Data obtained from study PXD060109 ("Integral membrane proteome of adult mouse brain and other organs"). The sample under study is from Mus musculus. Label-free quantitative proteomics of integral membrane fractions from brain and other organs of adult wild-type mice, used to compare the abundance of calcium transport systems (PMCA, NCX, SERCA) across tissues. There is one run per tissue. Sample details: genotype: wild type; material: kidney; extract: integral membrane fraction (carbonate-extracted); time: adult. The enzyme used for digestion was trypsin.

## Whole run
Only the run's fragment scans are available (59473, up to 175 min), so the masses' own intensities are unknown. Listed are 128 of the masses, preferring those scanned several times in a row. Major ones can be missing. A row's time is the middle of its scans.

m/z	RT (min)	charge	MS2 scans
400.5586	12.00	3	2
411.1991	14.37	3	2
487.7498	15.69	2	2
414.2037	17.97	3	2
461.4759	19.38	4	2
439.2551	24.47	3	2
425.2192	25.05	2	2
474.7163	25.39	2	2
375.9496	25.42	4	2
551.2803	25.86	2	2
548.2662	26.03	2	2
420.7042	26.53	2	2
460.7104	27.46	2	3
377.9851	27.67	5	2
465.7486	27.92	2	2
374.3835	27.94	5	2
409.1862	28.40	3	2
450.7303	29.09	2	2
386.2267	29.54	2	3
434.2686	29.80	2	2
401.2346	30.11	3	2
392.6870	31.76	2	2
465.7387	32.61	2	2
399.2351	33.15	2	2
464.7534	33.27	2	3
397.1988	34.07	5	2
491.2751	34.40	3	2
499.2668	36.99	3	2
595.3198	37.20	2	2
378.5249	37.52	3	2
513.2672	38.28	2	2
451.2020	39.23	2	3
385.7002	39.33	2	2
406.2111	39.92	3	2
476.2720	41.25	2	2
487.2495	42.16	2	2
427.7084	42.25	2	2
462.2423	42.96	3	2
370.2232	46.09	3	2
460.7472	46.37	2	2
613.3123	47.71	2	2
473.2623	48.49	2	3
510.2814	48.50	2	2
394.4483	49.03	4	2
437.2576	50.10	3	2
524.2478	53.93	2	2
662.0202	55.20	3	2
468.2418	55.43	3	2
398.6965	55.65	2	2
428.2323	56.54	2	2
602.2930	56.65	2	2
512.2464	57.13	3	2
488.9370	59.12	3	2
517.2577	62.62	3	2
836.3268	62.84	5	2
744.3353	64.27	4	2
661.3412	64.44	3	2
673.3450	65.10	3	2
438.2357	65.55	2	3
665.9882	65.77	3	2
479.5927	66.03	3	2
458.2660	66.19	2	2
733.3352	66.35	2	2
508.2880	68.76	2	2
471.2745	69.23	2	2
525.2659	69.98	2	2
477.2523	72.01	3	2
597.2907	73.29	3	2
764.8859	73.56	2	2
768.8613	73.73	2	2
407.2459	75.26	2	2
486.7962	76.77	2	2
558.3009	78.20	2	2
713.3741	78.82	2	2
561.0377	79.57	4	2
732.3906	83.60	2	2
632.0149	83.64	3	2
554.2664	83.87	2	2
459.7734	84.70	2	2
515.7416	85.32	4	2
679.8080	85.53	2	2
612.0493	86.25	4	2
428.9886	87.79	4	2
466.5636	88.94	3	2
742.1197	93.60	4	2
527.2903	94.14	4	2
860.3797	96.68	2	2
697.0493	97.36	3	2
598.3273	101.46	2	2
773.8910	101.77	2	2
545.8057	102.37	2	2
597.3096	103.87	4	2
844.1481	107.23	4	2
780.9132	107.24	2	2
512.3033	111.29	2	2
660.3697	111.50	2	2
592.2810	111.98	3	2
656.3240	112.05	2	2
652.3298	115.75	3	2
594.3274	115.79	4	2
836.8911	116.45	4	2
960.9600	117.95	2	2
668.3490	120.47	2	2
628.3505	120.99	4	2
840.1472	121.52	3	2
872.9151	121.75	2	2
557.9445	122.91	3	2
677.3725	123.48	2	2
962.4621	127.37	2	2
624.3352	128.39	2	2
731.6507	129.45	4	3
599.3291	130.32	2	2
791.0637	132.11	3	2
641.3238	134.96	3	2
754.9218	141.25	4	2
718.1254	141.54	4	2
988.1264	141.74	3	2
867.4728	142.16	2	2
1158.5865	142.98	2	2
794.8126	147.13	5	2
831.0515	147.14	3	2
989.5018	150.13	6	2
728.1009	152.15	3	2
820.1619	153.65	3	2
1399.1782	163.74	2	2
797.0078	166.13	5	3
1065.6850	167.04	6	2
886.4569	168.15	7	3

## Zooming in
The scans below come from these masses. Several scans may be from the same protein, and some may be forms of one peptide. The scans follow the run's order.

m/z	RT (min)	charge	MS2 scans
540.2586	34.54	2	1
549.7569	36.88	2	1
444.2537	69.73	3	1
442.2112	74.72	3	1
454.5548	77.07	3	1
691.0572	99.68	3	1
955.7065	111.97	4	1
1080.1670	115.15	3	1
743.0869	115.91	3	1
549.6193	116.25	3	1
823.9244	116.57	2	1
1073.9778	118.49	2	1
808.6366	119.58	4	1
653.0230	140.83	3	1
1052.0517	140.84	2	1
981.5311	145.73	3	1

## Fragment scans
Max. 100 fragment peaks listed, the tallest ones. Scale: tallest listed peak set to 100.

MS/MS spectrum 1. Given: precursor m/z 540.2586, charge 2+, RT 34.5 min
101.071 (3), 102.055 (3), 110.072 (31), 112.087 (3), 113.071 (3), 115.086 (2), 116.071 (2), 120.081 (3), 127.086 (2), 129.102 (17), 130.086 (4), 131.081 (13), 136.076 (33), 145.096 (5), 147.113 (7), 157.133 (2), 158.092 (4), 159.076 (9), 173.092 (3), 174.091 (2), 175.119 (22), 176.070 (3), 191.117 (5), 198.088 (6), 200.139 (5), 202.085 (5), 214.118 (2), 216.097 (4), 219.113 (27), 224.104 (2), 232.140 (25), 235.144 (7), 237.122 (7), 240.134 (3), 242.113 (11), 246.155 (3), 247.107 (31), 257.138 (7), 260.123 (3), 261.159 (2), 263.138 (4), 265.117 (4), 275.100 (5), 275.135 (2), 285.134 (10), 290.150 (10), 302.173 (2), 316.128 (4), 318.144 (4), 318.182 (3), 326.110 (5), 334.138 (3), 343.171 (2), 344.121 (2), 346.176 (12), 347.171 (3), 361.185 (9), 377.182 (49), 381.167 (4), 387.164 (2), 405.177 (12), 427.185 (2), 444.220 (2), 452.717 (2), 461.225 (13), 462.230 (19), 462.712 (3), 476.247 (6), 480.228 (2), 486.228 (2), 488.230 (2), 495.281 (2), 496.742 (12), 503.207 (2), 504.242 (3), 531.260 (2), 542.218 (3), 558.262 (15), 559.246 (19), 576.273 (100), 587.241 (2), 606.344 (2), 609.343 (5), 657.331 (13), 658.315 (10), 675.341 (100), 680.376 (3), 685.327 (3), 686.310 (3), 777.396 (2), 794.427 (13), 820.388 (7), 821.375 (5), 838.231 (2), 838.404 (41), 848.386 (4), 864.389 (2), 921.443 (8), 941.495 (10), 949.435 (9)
Best candidate: SAT[Dehydrated]YVNTEGR (confidence 90%)
Labelled peaks: 175.119: y1 | 232.140: y2 | 361.185: y3 | 462.230: y4 | 576.273: y5 | 675.341: y6 | 838.404: y7 | 921.443: y8 | 461.225: y8++ | 496.742: y9++ | 159.076: b2 | 242.113: b3 | 405.177: b4 | 504.242: b5 | 848.386: b8 | 158.092: y1-NH3 | 343.171: y3-H2O | 444.220: y4-H2O | 558.262: y5-H2O | 559.246: y5-NH3 | 657.331: y6-H2O | 658.315: y6-NH3 | 820.388: y7-H2O | 821.375: y7-NH3 | 488.230: y9-NH3++ | 224.104: b3-H2O | 387.164: b4-H2O | 131.081: a2 | 214.118: a3 | 377.182: a4 | 476.247: a5 | 198.088: int NT-H2O | 216.097: int NT | 219.113: int T[Dehydrated]Y-CO | 235.144: int YV-CO | 247.107: int T[Dehydrated]Y | 263.138: int YV | 318.144: int AT[Dehydrated]Y | 346.176: int T[Dehydrated]YV | 102.055: E immonium | 112.087: R-NH3 immonium | 136.076: Y immonium

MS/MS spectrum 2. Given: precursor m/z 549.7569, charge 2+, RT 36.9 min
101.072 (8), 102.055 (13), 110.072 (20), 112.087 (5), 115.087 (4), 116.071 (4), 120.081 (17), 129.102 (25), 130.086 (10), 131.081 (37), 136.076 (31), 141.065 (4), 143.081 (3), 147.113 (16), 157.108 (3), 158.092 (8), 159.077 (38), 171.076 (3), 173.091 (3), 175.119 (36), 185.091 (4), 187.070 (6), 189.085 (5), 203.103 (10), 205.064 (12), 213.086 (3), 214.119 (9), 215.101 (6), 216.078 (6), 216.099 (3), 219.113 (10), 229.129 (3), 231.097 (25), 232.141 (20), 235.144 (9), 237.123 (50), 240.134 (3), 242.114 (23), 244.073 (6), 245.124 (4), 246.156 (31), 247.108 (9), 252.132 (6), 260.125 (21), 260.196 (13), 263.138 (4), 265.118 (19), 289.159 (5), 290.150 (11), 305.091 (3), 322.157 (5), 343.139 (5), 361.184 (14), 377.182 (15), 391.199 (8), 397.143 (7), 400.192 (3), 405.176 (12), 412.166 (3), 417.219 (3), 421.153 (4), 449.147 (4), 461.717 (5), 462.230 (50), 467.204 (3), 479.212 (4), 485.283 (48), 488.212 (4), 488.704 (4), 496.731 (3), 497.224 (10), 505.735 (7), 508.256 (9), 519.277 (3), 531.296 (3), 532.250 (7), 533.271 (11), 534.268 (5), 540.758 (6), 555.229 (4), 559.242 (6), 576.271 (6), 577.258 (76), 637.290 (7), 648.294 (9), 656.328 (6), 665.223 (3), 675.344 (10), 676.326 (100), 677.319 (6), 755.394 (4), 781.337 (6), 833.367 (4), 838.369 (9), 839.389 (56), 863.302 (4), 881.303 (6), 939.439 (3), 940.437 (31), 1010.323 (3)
Relative to scan 1, this peptide measures about 19.00 Da heavier. The peaks in common include that scan's b2, y1, y2, y3 and y4. Moved by the same mass: that scan's y8 to 940.437.
Best candidate: SATYVN[Deamidated]TEGR (confidence 99%)
Labelled peaks: 175.119: y1 | 232.141: y2 | 361.184: y3 | 462.230: y4 | 577.258: y5 | 676.326: y6 | 839.389: y7 | 940.437: y8 | 159.077: b2 | 260.125: b3 | 637.290: b6 | 157.108: y1-H2O | 158.092: y1-NH3 | 559.242: y5-H2O | 461.717: y8-H2O++ | 141.065: b2-H2O | 242.114: b3-H2O | 405.176: b4-H2O | 131.081: a2 | 173.091: int AT | 187.070: int EG | 203.103: int TE-CO | 213.086: int TE-H2O | 215.101: int VN[Deamidated] | 231.097: int TE | 235.144: int YV-CO | 237.123: int TY-CO | 247.108: int TY-H2O | 263.138: int YV | 265.118: int TY | 479.212: int TYVN[Deamidated] | 102.055: E immonium | 112.087: R-NH3 immonium | 136.076: Y immonium

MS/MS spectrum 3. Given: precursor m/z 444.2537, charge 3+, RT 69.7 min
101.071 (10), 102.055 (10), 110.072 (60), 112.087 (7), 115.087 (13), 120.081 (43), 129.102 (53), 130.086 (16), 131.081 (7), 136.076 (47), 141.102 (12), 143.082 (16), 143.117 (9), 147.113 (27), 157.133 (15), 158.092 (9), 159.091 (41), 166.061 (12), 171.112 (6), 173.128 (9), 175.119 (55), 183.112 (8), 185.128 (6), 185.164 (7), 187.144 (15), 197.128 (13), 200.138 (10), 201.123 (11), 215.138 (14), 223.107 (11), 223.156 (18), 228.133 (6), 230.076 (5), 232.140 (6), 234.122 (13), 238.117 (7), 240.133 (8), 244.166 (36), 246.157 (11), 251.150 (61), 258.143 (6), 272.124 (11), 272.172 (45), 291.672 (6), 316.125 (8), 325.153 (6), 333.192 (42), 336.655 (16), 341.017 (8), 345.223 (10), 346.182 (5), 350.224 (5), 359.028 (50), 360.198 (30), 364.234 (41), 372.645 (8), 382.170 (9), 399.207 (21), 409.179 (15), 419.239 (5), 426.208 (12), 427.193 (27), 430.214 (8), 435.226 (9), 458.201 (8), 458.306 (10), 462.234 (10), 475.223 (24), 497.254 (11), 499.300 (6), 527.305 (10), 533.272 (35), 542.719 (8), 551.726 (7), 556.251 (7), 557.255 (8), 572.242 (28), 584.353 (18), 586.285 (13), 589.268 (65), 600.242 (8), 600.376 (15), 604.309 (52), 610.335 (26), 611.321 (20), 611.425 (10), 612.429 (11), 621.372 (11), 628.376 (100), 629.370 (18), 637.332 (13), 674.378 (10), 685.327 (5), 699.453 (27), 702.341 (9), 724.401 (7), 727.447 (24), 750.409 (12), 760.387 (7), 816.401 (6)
Best candidate: IRVTTGVAAEWK (confidence 99%)
Labelled peaks: 147.113: y1 | 333.192: y2 | 462.234: y3 | 533.272: y4 | 604.309: y5 | 628.376: b6 | 727.447: b7 | 129.102: y1-H2O | 130.086: y1-NH3 | 223.107: y3-NH3++ | 699.453: a7 | 228.133: int GVA | 240.133: int TGV-H2O | 258.143: int TGV | 272.124: int AAE | 458.201: int AAEW | 102.055: E immonium | 112.087: R-NH3 immonium | 159.091: W immonium
Probable second peptide in the scan: IHLYTLNDNAR, charge 3, m/z 443.90; its peaks: 175.119: y1 | 246.157: y2 | 251.150: b2 | 360.198: y3 | 364.234: b3 | 475.223: y4 | 589.268: y5

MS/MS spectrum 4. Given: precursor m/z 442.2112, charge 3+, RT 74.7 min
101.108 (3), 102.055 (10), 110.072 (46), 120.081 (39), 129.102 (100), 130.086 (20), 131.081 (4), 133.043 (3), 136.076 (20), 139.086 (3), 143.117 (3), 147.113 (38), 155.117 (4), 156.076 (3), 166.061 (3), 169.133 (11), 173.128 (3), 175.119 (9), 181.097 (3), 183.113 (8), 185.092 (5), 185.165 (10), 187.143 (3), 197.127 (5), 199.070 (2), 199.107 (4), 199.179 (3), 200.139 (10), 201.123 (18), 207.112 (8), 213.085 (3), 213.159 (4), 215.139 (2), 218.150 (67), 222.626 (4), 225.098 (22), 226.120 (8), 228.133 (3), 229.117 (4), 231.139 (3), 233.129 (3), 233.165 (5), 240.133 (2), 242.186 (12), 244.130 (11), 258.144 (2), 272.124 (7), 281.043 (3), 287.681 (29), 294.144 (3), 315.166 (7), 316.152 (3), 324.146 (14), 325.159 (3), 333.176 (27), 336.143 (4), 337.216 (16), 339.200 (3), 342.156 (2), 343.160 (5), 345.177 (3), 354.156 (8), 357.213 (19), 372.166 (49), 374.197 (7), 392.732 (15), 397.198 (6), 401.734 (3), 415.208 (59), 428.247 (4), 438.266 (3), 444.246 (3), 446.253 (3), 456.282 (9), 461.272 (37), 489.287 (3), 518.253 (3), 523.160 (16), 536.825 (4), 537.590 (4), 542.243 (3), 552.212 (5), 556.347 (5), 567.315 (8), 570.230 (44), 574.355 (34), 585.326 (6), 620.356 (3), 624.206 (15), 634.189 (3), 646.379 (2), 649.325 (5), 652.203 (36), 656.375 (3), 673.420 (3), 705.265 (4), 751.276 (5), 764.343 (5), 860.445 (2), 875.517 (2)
Best candidate: HSFC[Trioxidation]EVLKDAK (confidence 90%)
Labelled peaks: 147.113: y1 | 218.150: y2 | 333.176: y3 | 461.272: y4 | 231.139: y4++ | 574.355: y5 | 287.681: y5++ | 673.420: y6 | 337.216: y6++ | 401.734: y7++ | 225.098: b2 | 372.166: b3 | 523.160: b4 | 652.203: b5 | 751.276: b6 | 129.102: y1-H2O | 130.086: y1-NH3 | 200.139: y2-H2O | 201.123: y2-NH3 | 315.166: y3-H2O | 316.152: y3-NH3 | 444.246: y4-NH3 | 222.626: y4-NH3++ | 556.347: y5-H2O | 392.732: y7-H2O++ | 354.156: b3-H2O | 634.189: b5-H2O | 624.206: a5 | 185.165: int VL-CO | 213.159: int VL | 229.117: int EV | 242.186: int LK | 244.130: int KD | 281.043: int C[Trioxidation]E | 357.213: int LKD | 428.247: int LKDA | 456.282: int VLKD | 101.108: K immonium | 102.055: E immonium | 110.072: H immonium | 120.081: F immonium

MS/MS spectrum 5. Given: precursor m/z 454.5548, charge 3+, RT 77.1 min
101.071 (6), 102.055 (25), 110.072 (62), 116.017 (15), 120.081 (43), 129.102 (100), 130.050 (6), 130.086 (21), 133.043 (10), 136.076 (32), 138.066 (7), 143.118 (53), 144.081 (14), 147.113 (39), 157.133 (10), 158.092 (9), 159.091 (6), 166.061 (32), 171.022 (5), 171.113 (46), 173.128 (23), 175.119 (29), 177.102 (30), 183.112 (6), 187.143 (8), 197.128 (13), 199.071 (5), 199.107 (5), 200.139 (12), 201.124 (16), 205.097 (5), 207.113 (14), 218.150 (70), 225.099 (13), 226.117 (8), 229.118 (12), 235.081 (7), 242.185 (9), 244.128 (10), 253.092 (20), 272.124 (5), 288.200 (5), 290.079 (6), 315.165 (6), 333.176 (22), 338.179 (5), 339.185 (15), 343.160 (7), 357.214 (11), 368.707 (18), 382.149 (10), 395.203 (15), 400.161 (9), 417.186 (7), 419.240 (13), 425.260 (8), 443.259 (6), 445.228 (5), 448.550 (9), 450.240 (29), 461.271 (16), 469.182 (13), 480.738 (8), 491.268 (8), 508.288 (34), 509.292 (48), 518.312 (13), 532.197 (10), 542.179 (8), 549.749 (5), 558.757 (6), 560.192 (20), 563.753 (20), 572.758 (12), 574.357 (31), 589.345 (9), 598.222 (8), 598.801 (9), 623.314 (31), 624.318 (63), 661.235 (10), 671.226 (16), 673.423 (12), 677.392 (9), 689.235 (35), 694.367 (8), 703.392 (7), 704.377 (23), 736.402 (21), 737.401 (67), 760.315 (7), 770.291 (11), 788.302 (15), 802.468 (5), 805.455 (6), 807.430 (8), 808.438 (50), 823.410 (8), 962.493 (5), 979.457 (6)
Compared with scan 4, this peptide measures about 37.03 Da heavier. The peaks in common include that scan's y1, y2, y3, y4, y5 and y6. Shifted by that mass: scan 4's b4 to 560.192, b5 to 689.235, b6 to 788.302.
Best candidate: [Formyl]-HSFC[Carbamidomethyl]EVLKDAK (confidence 85%)
Labelled peaks: 147.113: y1 | 218.150: y2 | 333.176: y3 | 461.271: y4 | 574.357: y5 | 673.423: y6 | 802.468: y7 | 962.493: y8 | 598.801: y10++ | 166.061: b1 | 253.092: b2 | 400.161: b3 | 560.192: b4 | 689.235: b5 | 788.302: b6 | 572.758: b9++ | 129.102: y1-H2O | 130.086: y1-NH3 | 200.139: y2-H2O | 201.124: y2-NH3 | 315.165: y3-H2O | 443.259: y4-H2O | 235.081: b2-H2O | 382.149: b3-H2O | 542.179: b4-H2O | 671.226: b5-H2O | 770.291: b6-H2O | 563.753: b9-H2O++ | 138.066: a1 | 225.099: a2 | 532.197: a4 | 661.235: a5 | 448.550: precursor-H2O+++ | 357.214: int LKD | 102.055: E immonium | 110.072: H immonium | 120.081: F immonium | 133.043: C(cam) immonium

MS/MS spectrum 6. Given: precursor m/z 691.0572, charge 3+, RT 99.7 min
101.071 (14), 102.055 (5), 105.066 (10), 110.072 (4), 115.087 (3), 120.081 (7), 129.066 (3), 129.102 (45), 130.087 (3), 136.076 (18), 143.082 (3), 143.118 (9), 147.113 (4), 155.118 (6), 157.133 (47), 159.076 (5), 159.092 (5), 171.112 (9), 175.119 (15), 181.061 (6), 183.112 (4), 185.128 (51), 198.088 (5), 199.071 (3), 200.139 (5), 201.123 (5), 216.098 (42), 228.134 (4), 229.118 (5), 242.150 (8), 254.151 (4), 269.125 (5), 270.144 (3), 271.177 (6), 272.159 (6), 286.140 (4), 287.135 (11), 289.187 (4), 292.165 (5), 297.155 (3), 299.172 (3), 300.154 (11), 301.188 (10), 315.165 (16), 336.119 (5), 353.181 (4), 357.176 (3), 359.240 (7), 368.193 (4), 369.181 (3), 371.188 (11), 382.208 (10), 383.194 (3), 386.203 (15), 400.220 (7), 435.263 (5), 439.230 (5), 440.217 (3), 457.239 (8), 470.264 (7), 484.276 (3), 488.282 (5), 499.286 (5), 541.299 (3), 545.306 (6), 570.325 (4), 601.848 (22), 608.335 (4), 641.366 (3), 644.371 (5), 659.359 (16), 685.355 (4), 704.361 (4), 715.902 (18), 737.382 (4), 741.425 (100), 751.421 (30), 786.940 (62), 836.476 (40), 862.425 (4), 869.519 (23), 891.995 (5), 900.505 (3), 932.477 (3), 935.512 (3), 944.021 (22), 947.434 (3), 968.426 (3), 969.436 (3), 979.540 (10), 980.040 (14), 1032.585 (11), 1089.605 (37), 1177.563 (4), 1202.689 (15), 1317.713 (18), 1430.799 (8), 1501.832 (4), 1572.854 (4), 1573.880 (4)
Best candidate: IASQVAALDLGYKPGVEAIR (confidence 99%)
Labelled peaks: 175.119: y1 | 359.240: y3 | 488.282: y4 | 644.371: y6 | 741.425: y7 | 869.519: y8 | 435.263: y8++ | 1032.585: y9 | 1089.605: y10 | 545.306: y10++ | 1202.689: y11 | 601.848: y11++ | 1317.713: y12 | 659.359: y12++ | 1430.799: y13 | 715.902: y13++ | 1501.832: y14 | 751.421: y14++ | 786.940: y15++ | 836.476: y16++ | 900.505: y17++ | 944.021: y18++ | 979.540: y19++ | 185.128: b2 | 272.159: b3 | 400.220: b4 | 499.286: b5 | 570.325: b6 | 641.366: b7 | 271.177: y2-NH3 | 891.995: y17-NH3++ | 935.512: y18-NH3++ | 254.151: b3-H2O | 382.208: b4-H2O | 383.194: b4-NH3 | 157.133: a2 | 115.087: int AA-CO | 143.082: int AA | 143.118: int VA-CO | 159.076: int AS | 171.112: int VA | 198.088: int SQ-H2O | 200.139: int QV-CO | 201.123: int LD-CO | 216.098: int SQ | 228.134: int QV | 229.118: int LD | 242.150: int VAA | 269.125: int ASQ-H2O | 286.140: int DLG | 287.135: int ASQ | 292.165: int YK | 297.155: int SQV-H2O | 299.172: int QVA | 300.154: int ALD | 315.165: int SQV | 357.176: int GVEA | 386.203: int ASQV | 101.071: Q immonium | 102.055: E immonium | 136.076: Y immonium | 980.040: y19++ isotope

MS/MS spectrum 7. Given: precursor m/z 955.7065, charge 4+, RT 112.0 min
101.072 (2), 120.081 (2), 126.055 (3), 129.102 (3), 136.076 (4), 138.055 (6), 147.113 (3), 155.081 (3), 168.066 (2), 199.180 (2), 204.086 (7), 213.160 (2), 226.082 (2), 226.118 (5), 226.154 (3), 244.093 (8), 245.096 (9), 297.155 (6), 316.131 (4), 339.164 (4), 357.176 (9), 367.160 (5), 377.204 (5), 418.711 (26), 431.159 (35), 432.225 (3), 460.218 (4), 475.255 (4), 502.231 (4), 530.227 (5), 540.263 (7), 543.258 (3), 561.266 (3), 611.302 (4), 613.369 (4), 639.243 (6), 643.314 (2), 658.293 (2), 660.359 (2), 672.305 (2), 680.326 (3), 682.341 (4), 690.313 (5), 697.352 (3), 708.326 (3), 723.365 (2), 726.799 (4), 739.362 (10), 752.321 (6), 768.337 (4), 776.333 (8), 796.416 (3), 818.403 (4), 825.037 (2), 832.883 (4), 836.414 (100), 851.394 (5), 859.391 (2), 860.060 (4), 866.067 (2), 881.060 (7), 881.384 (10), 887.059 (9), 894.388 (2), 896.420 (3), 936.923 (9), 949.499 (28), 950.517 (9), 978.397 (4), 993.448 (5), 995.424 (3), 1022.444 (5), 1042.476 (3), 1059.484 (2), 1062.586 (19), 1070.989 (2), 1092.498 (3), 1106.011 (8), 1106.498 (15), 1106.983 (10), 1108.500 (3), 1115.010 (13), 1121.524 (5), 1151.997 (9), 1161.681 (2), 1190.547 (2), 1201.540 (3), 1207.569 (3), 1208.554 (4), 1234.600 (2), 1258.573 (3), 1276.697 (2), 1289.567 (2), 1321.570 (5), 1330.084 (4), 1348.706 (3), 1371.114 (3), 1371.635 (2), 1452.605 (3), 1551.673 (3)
Best candidate: QDLPKDC[Trioxidation]FIVYQGHHGDVGAPM[Oxidation]ADVILPGAAYTEK (confidence 70%); or QDLPKDC[Trioxidation]FIVYQGHHGDVGAP[Oxidation]MADVILPGAAYTEK (confidence 20%)
Labelled peaks, taking the likeliest candidate: 147.113: y1 | 377.204: y3 | 540.263: y4 | 611.302: y5 | 682.341: y6 | 739.362: y7 | 836.414: y8 | 418.711: y8++ | 949.499: y9 | 475.255: y9++ | 1062.586: y10 | 796.416: y15++ | 244.093: b2 | 357.176: b3 | 697.352: b6 | 995.424: b8 | 1108.500: b9 | 1207.569: b10 | 1115.010: b20++ | 825.037: b22+++ | 1330.084: b24++ | 887.059: b24+++ | 129.102: y1-H2O | 297.155: y5-H2O++ | 818.403: y8-H2O | 226.082: b2-H2O | 339.164: b3-H2O | 680.326: b6-NH3 | 978.397: b8-NH3 | 1190.547: b10-NH3 | 1042.476: b18-NH3++ | 1106.011: b20-H2O++ | 1106.498: b20-NH3++ | 1321.570: b24-NH3++ | 1371.114: b25-NH3++ | 101.072: a1 | 155.081: int PG | 213.160: int IV | 226.118: int GAP | 226.154: int PK | 245.096: int PM[Oxidation] | 316.131: int APM[Oxidation] | 431.159: int PM[Oxidation]AD | 460.218: int PGAAY | 530.227: int PM[Oxidation]ADV | 561.266: int PGAAYT | 639.243: int PKDC[Trioxidation]F | 643.314: int PM[Oxidation]ADVI | 120.081: F immonium | 136.076: Y immonium

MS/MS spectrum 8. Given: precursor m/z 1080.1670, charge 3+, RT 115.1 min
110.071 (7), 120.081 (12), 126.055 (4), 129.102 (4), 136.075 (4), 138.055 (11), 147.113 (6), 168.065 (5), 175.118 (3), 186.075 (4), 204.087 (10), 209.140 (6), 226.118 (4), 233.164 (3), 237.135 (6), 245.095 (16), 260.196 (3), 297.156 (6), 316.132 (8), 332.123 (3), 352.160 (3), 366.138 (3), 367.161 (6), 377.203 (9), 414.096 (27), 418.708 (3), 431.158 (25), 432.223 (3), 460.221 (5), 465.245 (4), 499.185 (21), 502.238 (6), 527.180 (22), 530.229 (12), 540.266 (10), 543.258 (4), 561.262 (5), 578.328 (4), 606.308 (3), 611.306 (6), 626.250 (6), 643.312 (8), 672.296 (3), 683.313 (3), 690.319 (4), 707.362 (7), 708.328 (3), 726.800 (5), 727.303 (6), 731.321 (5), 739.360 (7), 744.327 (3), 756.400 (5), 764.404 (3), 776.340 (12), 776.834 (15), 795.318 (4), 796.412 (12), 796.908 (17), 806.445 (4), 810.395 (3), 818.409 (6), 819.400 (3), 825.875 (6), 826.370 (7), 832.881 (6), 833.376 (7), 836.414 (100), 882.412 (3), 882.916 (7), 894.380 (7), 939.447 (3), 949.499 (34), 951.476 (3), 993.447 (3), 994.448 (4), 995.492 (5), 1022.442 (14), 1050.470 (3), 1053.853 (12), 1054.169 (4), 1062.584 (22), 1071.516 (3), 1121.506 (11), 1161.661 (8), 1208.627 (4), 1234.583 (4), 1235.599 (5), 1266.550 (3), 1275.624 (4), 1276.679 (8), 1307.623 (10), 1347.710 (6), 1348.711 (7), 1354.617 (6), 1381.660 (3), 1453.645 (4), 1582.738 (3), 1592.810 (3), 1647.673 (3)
Best candidate: DC[Trioxidation]FIVYQGHHGDVGAPM[Oxidation]ADVILPGAAYTEK (confidence 70%); or DC[Trioxidation]FIVYQGHHGDVGAP[Oxidation]MADVILPGAAYTEK (confidence 15%)
Labelled peaks, taking the likeliest candidate: 147.113: y1 | 377.203: y3 | 540.266: y4 | 611.306: y5 | 739.360: y7 | 836.414: y8 | 418.708: y8++ | 949.499: y9 | 1062.584: y10 | 1161.661: y11 | 1276.679: y12 | 1347.710: y13 | 796.412: y15++ | 414.096: b3 | 527.180: b4 | 626.250: b5 | 1647.673: b15 | 129.102: y1-H2O | 818.409: y8-H2O | 764.404: y15-CH4SO++ | 499.185: a4 | 226.118: int GAP | 245.095: int PM[Oxidation] | 297.156: int PGAA | 316.132: int APM[Oxidation] | 431.158: int PM[Oxidation]AD | 460.221: int PGAAY | 530.229: int PM[Oxidation]ADV | 643.312: int PM[Oxidation]ADVI | 110.071: H immonium | 120.081: F immonium | 136.075: Y immonium | 796.908: y15++ isotope | 1348.711: y13 isotope

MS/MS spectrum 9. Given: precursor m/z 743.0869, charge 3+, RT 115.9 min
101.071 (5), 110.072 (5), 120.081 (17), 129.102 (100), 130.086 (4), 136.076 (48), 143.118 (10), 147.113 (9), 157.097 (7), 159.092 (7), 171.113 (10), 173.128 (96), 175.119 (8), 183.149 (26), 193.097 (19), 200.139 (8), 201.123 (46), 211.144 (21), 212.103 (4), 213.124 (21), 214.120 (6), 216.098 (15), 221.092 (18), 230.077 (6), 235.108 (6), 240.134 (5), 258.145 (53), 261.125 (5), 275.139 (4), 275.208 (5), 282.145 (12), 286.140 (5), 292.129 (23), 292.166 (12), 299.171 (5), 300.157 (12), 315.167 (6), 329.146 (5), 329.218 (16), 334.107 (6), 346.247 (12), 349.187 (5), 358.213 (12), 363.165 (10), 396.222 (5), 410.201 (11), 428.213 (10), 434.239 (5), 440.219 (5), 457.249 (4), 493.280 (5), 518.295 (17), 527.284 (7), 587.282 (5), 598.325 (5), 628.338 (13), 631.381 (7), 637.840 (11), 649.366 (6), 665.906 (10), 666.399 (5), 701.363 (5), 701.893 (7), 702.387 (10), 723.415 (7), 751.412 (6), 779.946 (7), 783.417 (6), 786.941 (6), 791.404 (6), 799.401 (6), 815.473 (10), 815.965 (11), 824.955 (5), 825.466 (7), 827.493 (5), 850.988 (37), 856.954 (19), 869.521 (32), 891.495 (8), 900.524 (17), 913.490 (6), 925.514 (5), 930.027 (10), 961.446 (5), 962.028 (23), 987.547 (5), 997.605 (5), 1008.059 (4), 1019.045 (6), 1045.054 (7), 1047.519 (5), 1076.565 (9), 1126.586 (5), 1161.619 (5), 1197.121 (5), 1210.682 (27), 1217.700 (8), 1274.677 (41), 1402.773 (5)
Best candidate: [Formyl]-IASQVAALDLGYKPGVEAIRK (confidence 80%)
Labelled peaks: 147.113: y1 | 869.521: y8 | 997.605: y9 | 1217.700: y11 | 665.906: y12++ | 723.415: y13++ | 779.946: y14++ | 815.473: y15++ | 850.988: y16++ | 900.524: y17++ | 1008.059: y19++ | 213.124: b2 | 300.157: b3 | 428.213: b4 | 527.284: b5 | 598.325: b6 | 129.102: y1-H2O | 130.086: y1-NH3 | 200.139: y3-NH3++ | 282.145: b3-H2O | 410.201: b4-H2O | 286.140: int DLG | 299.171: int QVA | 315.167: int SQV | 349.187: int GYK | 101.071: Q immonium | 136.076: Y immonium

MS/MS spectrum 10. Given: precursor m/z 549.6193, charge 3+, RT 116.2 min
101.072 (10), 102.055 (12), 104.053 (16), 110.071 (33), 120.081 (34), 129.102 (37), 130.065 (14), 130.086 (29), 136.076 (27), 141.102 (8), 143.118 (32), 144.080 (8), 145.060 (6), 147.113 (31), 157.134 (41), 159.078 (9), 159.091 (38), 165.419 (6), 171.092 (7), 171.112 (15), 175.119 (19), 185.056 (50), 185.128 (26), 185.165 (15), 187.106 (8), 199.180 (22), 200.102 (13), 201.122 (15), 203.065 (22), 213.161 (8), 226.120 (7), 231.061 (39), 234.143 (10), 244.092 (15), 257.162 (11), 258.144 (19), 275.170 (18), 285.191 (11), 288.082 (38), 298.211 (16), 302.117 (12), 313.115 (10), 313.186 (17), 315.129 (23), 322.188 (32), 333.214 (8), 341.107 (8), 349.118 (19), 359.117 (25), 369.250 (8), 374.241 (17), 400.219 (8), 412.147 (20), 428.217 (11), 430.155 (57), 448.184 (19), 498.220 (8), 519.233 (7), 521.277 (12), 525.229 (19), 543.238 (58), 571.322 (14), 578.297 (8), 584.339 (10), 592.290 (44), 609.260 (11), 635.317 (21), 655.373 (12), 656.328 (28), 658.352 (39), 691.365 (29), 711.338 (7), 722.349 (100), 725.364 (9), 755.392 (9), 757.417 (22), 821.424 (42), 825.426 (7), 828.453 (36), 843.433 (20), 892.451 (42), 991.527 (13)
Best candidate: DDGAAILVAVSNM[Oxidation]VQK (confidence 99%)
Labelled peaks: 147.113: y1 | 275.170: y2 | 374.241: y3 | 521.277: y4 | 635.317: y5 | 722.349: y6 | 821.424: y7 | 892.451: y8 | 991.527: y9 | 231.061: b2 | 288.082: b3 | 359.117: b4 | 430.155: b5 | 543.238: b6 | 656.328: b7 | 755.392: b8 | 129.102: y1-H2O | 130.086: y1-NH3 | 257.162: y2-H2O | 258.144: y2-NH3 | 571.322: y5-CH4SO | 658.352: y6-CH4SO | 828.453: y8-CH4SO | 757.417: y15-H2O++ | 341.107: b4-H2O | 412.147: b5-H2O | 525.229: b6-H2O | 203.065: a2 | 143.118: int VA-CO | 157.134: int AI-CO | 171.112: int VA | 185.128: int AI | 185.165: int LV-CO | 187.106: int VS | 200.102: int GAA | 213.161: int LV | 244.092: int DGA | 298.211: int AIL | 313.186: int GAAI | 315.129: int DGAA | 349.118: int SNM[Oxidation] | 369.250: int AAIL | 448.184: int VSNM[Oxidation] | 101.072: Q immonium | 104.053: M immonium

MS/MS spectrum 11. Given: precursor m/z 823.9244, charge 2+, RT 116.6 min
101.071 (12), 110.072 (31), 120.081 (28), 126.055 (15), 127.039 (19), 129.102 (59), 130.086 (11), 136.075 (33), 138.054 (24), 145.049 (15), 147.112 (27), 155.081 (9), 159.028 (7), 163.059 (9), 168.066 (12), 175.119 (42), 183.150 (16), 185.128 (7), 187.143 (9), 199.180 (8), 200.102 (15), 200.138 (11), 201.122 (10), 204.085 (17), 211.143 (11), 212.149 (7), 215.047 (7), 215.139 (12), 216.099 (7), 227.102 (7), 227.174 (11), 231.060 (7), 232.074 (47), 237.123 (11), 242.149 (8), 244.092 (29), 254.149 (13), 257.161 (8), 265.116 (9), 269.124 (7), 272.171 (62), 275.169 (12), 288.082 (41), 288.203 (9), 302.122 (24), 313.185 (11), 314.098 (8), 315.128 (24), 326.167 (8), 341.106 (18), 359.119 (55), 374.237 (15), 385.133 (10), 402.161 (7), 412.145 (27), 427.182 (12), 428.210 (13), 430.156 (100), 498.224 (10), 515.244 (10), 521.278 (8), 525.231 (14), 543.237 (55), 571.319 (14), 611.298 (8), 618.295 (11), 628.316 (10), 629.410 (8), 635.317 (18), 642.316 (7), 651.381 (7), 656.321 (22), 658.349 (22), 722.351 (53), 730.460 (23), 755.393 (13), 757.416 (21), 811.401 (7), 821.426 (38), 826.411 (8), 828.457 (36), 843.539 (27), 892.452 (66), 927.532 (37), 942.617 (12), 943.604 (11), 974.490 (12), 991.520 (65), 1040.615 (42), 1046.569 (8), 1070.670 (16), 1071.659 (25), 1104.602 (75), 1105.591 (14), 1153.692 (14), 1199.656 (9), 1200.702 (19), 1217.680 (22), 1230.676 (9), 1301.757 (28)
Same neutral mass as scan 10, at another charge and at about the same time. Recurring here: that scan's y2, y3, y4, y5, y6, y7, y8 and y9.
Best candidate: DDGAAILVAVSNM[Oxidation]VQK (confidence 99%)
Labelled peaks: 147.112: y1 | 275.169: y2 | 374.237: y3 | 521.278: y4 | 635.317: y5 | 722.351: y6 | 821.426: y7 | 892.452: y8 | 991.520: y9 | 1104.602: y10 | 1217.680: y11 | 231.060: b2 | 288.082: b3 | 359.119: b4 | 430.156: b5 | 543.237: b6 | 656.321: b7 | 755.393: b8 | 129.102: y1-H2O | 130.086: y1-NH3 | 257.161: y2-H2O | 571.319: y5-CH4SO | 618.295: y5-NH3 | 658.349: y6-CH4SO | 757.416: y7-CH4SO | 828.457: y8-CH4SO | 974.490: y9-NH3 | 1153.692: y11-CH4SO | 341.106: b4-H2O | 412.145: b5-H2O | 525.231: b6-H2O | 402.161: a5 | 515.244: a6 | 200.102: int GAA | 244.092: int DGA | 313.185: int GAAI | 315.128: int DGAA | 101.071: Q immonium

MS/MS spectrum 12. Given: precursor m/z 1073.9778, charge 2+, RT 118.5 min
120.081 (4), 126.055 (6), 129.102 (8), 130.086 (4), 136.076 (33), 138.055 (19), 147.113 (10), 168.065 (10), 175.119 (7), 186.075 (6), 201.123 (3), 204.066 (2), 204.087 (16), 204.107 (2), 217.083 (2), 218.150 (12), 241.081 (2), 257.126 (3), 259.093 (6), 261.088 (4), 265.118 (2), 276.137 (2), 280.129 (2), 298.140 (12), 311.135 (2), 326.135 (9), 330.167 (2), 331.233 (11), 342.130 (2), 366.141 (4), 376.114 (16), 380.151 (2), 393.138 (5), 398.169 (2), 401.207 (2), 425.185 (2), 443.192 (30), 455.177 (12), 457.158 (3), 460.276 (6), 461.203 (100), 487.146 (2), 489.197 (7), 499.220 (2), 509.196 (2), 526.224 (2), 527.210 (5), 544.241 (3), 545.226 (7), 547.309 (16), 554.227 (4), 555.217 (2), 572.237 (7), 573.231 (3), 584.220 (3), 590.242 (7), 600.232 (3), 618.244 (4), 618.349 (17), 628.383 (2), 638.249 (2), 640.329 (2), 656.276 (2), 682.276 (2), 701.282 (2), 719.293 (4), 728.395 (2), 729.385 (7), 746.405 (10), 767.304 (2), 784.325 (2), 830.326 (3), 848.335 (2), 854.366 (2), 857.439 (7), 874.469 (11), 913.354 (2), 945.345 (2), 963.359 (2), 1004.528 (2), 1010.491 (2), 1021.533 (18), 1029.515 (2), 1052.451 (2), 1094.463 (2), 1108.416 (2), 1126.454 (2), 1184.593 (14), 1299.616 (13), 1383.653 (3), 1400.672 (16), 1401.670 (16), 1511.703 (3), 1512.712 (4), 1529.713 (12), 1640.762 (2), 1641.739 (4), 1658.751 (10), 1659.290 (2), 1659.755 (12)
Best candidate: YDDIEETN[Ammonia-loss]YFQQASELAK (confidence 75%)
Labelled peaks: 147.113: y1 | 218.150: y2 | 331.233: y3 | 460.276: y4 | 547.309: y5 | 618.349: y6 | 746.405: y7 | 874.469: y8 | 1021.533: y9 | 1184.593: y10 | 1511.703: y13 | 963.359: b8 | 129.102: y1-H2O | 130.086: y1-NH3 | 201.123: y2-NH3 | 728.395: y7-H2O | 729.385: y7-NH3 | 857.439: y8-NH3 | 261.088: b2-H2O | 376.114: b3-H2O | 489.197: b4-H2O | 618.244: b5-H2O | 848.335: b7-H2O | 945.345: b8-H2O | 1108.416: b9-H2O | 330.167: int SEL | 401.207: int ASEL | 457.158: int EETN[Ammonia-loss] | 120.081: F immonium | 136.076: Y immonium | 1512.712: y13 isotope

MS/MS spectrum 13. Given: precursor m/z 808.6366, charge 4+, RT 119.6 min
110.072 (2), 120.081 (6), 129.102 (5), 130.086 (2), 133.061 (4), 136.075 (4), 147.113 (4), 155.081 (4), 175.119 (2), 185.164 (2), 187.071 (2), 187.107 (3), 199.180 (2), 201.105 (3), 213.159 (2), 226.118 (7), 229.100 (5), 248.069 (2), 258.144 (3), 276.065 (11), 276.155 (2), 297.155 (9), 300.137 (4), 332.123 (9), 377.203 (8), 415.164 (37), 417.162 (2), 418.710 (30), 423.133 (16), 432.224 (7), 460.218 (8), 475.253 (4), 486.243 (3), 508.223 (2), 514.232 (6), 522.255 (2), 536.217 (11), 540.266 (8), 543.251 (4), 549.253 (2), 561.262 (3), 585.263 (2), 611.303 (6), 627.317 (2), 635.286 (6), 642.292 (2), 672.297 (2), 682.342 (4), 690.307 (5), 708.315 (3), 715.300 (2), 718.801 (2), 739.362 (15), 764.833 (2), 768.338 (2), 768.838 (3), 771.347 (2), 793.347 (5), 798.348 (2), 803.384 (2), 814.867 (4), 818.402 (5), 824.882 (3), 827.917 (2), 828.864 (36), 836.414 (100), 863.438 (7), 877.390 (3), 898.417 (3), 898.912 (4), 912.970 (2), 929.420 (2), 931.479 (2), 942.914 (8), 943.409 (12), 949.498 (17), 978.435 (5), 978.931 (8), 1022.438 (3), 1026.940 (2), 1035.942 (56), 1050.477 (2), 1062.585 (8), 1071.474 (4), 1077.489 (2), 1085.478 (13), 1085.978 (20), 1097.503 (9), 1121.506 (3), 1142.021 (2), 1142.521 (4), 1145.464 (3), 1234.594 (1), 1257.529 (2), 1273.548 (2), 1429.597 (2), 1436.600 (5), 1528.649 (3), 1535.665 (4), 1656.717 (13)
Best candidate: DC[Carbamidomethyl]FIVYQGHHGDVGAPMADVILPGAAYTEK (confidence 99%)
Labelled peaks: 147.113: y1 | 276.155: y2 | 377.203: y3 | 540.266: y4 | 611.303: y5 | 682.342: y6 | 739.362: y7 | 836.414: y8 | 418.710: y8++ | 949.498: y9 | 475.253: y9++ | 1062.585: y10 | 276.065: b2 | 423.133: b3 | 536.217: b4 | 635.286: b5 | 798.348: b6 | 1429.597: b12 | 715.300: b12++ | 1528.649: b13 | 764.833: b13++ | 793.347: b14++ | 1656.717: b15 | 828.864: b15++ | 877.390: b16++ | 585.263: b16+++ | 942.914: b17++ | 978.435: b18++ | 1035.942: b19++ | 1085.478: b20++ | 1142.021: b21++ | 129.102: y1-H2O | 130.086: y1-NH3 | 258.144: y2-H2O | 522.255: y4-H2O | 818.402: y8-H2O | 931.479: y9-H2O | 1026.940: b19-H2O++ | 248.069: a2 | 508.223: a4 | 155.081: int PG | 185.164: int IV-CO | 187.071: int AD | 201.105: int PM-CO | 213.159: int IV | 226.118: int GAP | 229.100: int PM | 297.155: int PGAA | 300.137: int APM | 415.164: int PMAD | 460.218: int PGAAY | 514.232: int PMADV | 561.262: int PGAAYT | 627.317: int PMADVI | 110.072: H immonium | 120.081: F immonium | 136.075: Y immonium | 943.409: b17++ isotope | 978.931: b18++ isotope | 1085.978: b20++ isotope | 1142.521: b21++ isotope

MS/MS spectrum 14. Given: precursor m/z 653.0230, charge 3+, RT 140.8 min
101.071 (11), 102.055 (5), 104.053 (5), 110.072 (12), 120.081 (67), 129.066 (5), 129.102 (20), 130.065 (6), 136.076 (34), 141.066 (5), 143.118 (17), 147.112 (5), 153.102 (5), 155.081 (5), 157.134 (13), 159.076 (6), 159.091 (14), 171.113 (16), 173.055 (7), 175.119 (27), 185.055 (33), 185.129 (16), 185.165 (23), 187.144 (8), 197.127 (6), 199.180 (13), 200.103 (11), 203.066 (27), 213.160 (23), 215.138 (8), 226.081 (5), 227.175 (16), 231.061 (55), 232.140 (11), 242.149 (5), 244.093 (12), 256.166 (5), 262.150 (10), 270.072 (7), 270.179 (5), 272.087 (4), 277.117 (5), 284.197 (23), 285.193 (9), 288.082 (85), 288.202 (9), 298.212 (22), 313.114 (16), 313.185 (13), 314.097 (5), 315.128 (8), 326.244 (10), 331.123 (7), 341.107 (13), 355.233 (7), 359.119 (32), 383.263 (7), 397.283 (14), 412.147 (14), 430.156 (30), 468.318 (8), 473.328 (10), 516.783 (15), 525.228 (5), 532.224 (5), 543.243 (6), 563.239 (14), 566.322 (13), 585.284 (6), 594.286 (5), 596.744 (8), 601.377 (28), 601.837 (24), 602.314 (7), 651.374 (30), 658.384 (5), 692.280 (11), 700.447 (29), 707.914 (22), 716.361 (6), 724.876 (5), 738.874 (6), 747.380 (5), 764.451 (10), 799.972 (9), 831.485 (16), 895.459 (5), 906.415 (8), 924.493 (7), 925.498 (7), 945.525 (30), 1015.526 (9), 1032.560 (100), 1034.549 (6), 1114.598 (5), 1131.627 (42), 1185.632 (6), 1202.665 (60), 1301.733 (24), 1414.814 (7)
Against scan 10, the neutral mass is about 310.21 Da heavier. Shared peaks include scan 10's b2, b3, b4, b5 and b6. Shifted by that mass: scan 10's y4 to 831.485 (y6 here), y5 to 945.525 (y7 here), y6 to 1032.560 (y8 here), y7 to 1131.627 (y9 here), y8 to 1202.665 (y10 here).
Best candidate: DDGAAILVAVSNMVQK[Carbamidomethyl]IR (confidence 75%)
Labelled peaks: 175.119: y1 | 288.202: y2 | 601.377: y4 | 700.447: y5 | 831.485: y6 | 945.525: y7 | 1032.560: y8 | 516.783: y8++ | 1131.627: y9 | 566.322: y9++ | 1202.665: y10 | 601.837: y10++ | 1301.733: y11 | 651.374: y11++ | 1414.814: y12 | 707.914: y12++ | 764.451: y13++ | 799.972: y14++ | 231.061: b2 | 288.082: b3 | 359.119: b4 | 430.156: b5 | 543.243: b6 | 925.498: b10 | 1015.526: y8-NH3 | 1114.598: y9-NH3 | 1185.632: y10-NH3 | 270.072: b3-H2O | 341.107: b4-H2O | 412.147: b5-H2O | 525.228: b6-H2O | 203.066: a2 | 331.123: a4 | 129.066: int GA | 143.118: int VA-CO | 157.134: int AI-CO | 171.113: int VA | 173.055: int DG | 185.129: int AI | 185.165: int LV-CO | 199.180: int IL-CO | 200.103: int GAA | 213.160: int LV | 227.175: int IL | 244.093: int DGA | 256.166: int AAI | 270.179: int VAV | 284.197: int LVA | 298.212: int AIL | 313.185: int GAAI | 315.128: int DGAA | 326.244: int ILV | 383.263: int LVAV | 397.283: int AILV | 101.071: Q immonium | 104.053: M immonium

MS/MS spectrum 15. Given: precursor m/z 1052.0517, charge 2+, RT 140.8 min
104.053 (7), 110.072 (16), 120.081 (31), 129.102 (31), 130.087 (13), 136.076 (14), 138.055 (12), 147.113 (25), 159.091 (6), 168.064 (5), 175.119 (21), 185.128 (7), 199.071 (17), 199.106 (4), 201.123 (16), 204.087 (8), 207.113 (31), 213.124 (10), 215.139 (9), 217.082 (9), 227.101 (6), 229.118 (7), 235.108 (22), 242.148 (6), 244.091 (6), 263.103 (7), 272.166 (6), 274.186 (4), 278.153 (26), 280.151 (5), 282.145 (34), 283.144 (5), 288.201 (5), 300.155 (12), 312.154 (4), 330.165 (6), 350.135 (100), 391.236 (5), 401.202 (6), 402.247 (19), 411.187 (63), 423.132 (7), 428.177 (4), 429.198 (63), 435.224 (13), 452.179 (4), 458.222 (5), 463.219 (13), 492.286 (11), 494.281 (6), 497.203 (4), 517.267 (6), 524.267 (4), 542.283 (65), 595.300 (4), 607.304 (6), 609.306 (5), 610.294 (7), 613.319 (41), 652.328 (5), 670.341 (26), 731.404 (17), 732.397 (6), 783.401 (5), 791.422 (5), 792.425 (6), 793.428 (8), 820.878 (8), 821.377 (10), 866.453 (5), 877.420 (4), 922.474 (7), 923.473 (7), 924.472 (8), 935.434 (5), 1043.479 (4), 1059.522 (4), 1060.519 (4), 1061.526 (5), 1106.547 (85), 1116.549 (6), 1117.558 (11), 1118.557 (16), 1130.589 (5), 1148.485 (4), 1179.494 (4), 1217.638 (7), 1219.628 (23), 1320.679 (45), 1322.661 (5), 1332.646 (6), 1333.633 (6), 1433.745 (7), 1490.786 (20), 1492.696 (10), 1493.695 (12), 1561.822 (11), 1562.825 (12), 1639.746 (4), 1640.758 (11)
Best candidate: [Formyl]-ALSEIAGITLPYDTLDQVR (confidence 90%)
Labelled peaks: 175.119: y1 | 274.186: y2 | 402.247: y3 | 731.404: y6 | 1106.547: y9 | 1219.628: y10 | 1320.679: y11 | 1490.786: y13 | 1561.822: y14 | 213.124: b2 | 300.155: b3 | 429.198: b4 | 542.283: b5 | 613.319: b6 | 670.341: b7 | 282.145: b3-H2O | 411.187: b4-H2O | 524.267: b5-H2O | 652.328: b7-H2O | 185.128: a2 | 401.202: a4 | 199.071: int SE-H2O | 201.123: int LS | 215.139: int IT | 217.082: int SE | 229.118: int LD | 242.148: int IAG | 244.091: int DQ | 312.154: int LSE-H2O | 330.165: int LSE | 458.222: int TLDQ | 136.076: Y immonium | 1562.825: y14 isotope

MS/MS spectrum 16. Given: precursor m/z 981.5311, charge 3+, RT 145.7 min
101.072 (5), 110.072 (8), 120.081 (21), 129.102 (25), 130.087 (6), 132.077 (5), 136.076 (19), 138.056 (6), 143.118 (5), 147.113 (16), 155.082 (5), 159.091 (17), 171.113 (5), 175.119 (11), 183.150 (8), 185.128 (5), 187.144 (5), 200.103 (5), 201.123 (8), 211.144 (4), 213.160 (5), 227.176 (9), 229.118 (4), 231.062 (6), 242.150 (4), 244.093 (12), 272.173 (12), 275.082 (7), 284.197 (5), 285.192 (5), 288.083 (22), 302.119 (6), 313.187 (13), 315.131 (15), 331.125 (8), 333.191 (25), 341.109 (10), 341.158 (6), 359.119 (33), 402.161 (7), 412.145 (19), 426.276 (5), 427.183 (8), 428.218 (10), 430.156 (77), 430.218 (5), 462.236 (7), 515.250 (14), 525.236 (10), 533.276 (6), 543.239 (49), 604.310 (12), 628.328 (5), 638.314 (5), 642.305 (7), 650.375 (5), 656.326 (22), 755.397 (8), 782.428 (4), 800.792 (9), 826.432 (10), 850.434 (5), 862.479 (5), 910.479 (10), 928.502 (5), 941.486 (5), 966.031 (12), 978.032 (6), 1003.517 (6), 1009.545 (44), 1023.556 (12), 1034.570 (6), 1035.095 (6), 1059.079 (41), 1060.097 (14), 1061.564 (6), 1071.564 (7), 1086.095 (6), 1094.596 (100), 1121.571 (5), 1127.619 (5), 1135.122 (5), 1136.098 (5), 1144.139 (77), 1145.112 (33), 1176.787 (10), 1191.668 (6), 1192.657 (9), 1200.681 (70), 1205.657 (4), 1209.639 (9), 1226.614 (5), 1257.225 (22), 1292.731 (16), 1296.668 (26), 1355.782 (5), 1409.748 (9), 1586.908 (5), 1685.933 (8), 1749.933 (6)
Compared with scan 3, the neutral mass is about 1611.83 Da heavier. The peaks in common include scan 3's y1, y2, y3, y4 and y5.
Best candidate: DDGAAILVAVSNMVQKIRVTTGVAAEWK (confidence 99%)
Labelled peaks: 147.113: y1 | 333.191: y2 | 462.236: y3 | 533.276: y4 | 604.310: y5 | 1061.564: y10 | 1586.908: y14 | 966.031: y17++ | 1009.545: y18++ | 1059.079: y19++ | 1094.596: y20++ | 1144.139: y21++ | 1200.681: y22++ | 1257.225: y23++ | 1292.731: y24++ | 231.062: b2 | 288.083: b3 | 359.119: b4 | 430.156: b5 | 543.239: b6 | 656.326: b7 | 755.397: b8 | 826.432: b9 | 1205.657: b24++ | 129.102: y1-H2O | 130.087: y1-NH3 | 1086.095: y20-NH3++ | 1135.122: y21-H2O++ | 1191.668: y22-H2O++ | 341.109: b4-H2O | 412.145: b5-H2O | 525.236: b6-H2O | 638.314: b7-H2O | 331.125: a4 | 402.161: a5 | 515.250: a6 | 628.328: a7 | 143.118: int VA-CO | 171.113: int VA | 185.128: int AI | 200.103: int GAA | 201.123: int VT | 213.160: int LV | 227.176: int IL | 242.150: int VAA | 244.093: int DGA | 284.197: int LVA | 313.187: int GAAI | 315.131: int DGAA | 101.072: Q immonium | 159.091: W immonium
Probable second peptide in the scan: TIGPWLSWLQYFSIPR, charge 2, m/z 982.53; its peaks: 175.119: y1 | 272.173: y2 | 910.479: y7 | 941.486: b8 | 1209.639: y9 | 1296.668: y10

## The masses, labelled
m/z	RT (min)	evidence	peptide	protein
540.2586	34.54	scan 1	SAT[Dehydrated]YVNTEGR	Ndufs1
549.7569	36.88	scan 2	SATYVN[Deamidated]TEGR	Ndufs1
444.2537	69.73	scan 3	IRVTTGVAAEWK	Ndufs1
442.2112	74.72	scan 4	HSFC[Trioxidation]EVLKDAK	Ndufs1
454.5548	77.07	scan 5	[Formyl]-HSFC[Carbamidomethyl]EVLKDAK	Ndufs1
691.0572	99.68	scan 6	IASQVAALDLGYKPGVEAIR	Ndufs1
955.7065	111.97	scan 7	QDLPKDC[Trioxidation]FIVYQGHHGDVGAPM[Oxidation]ADVILPGAAYTEK (site uncertain)	Ndufs1
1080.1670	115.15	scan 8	DC[Trioxidation]FIVYQGHHGDVGAPM[Oxidation]ADVILPGAAYTEK (site uncertain)	Ndufs1
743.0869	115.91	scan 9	[Formyl]-IASQVAALDLGYKPGVEAIRK (uncertain)	Ndufs1, if the peptide is right
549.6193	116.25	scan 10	DDGAAILVAVSNM[Oxidation]VQK	Ndufs1
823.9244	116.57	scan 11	DDGAAILVAVSNM[Oxidation]VQK	Ndufs1
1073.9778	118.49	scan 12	YDDIEETN[Ammonia-loss]YFQQASELAK (uncertain)	Ndufs1, if the peptide is right
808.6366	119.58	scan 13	DC[Carbamidomethyl]FIVYQGHHGDVGAPMADVILPGAAYTEK	Ndufs1
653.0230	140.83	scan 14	DDGAAILVAVSNMVQK[Carbamidomethyl]IR (uncertain)	Ndufs1, if the peptide is right
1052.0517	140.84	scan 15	[Formyl]-ALSEIAGITLPYDTLDQVR	Ndufs1
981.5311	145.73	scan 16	DDGAAILVAVSNMVQKIRVTTGVAAEWK	Ndufs1

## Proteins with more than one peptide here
- Scans 1, 2, 3, 4, 5, 6, 7, 8, 10, 11, 13, 15 and 16: 9 peptides of NADH-ubiquinone oxidoreductase 75 kDa subunit, mitochondrial (Ndufs1, Q91VD9). These scans cover residues 460-470, 484-511, 519-538, 558-602 and 625-643 of its 727 residues. Scans 9, 12 and 14 may belong here too.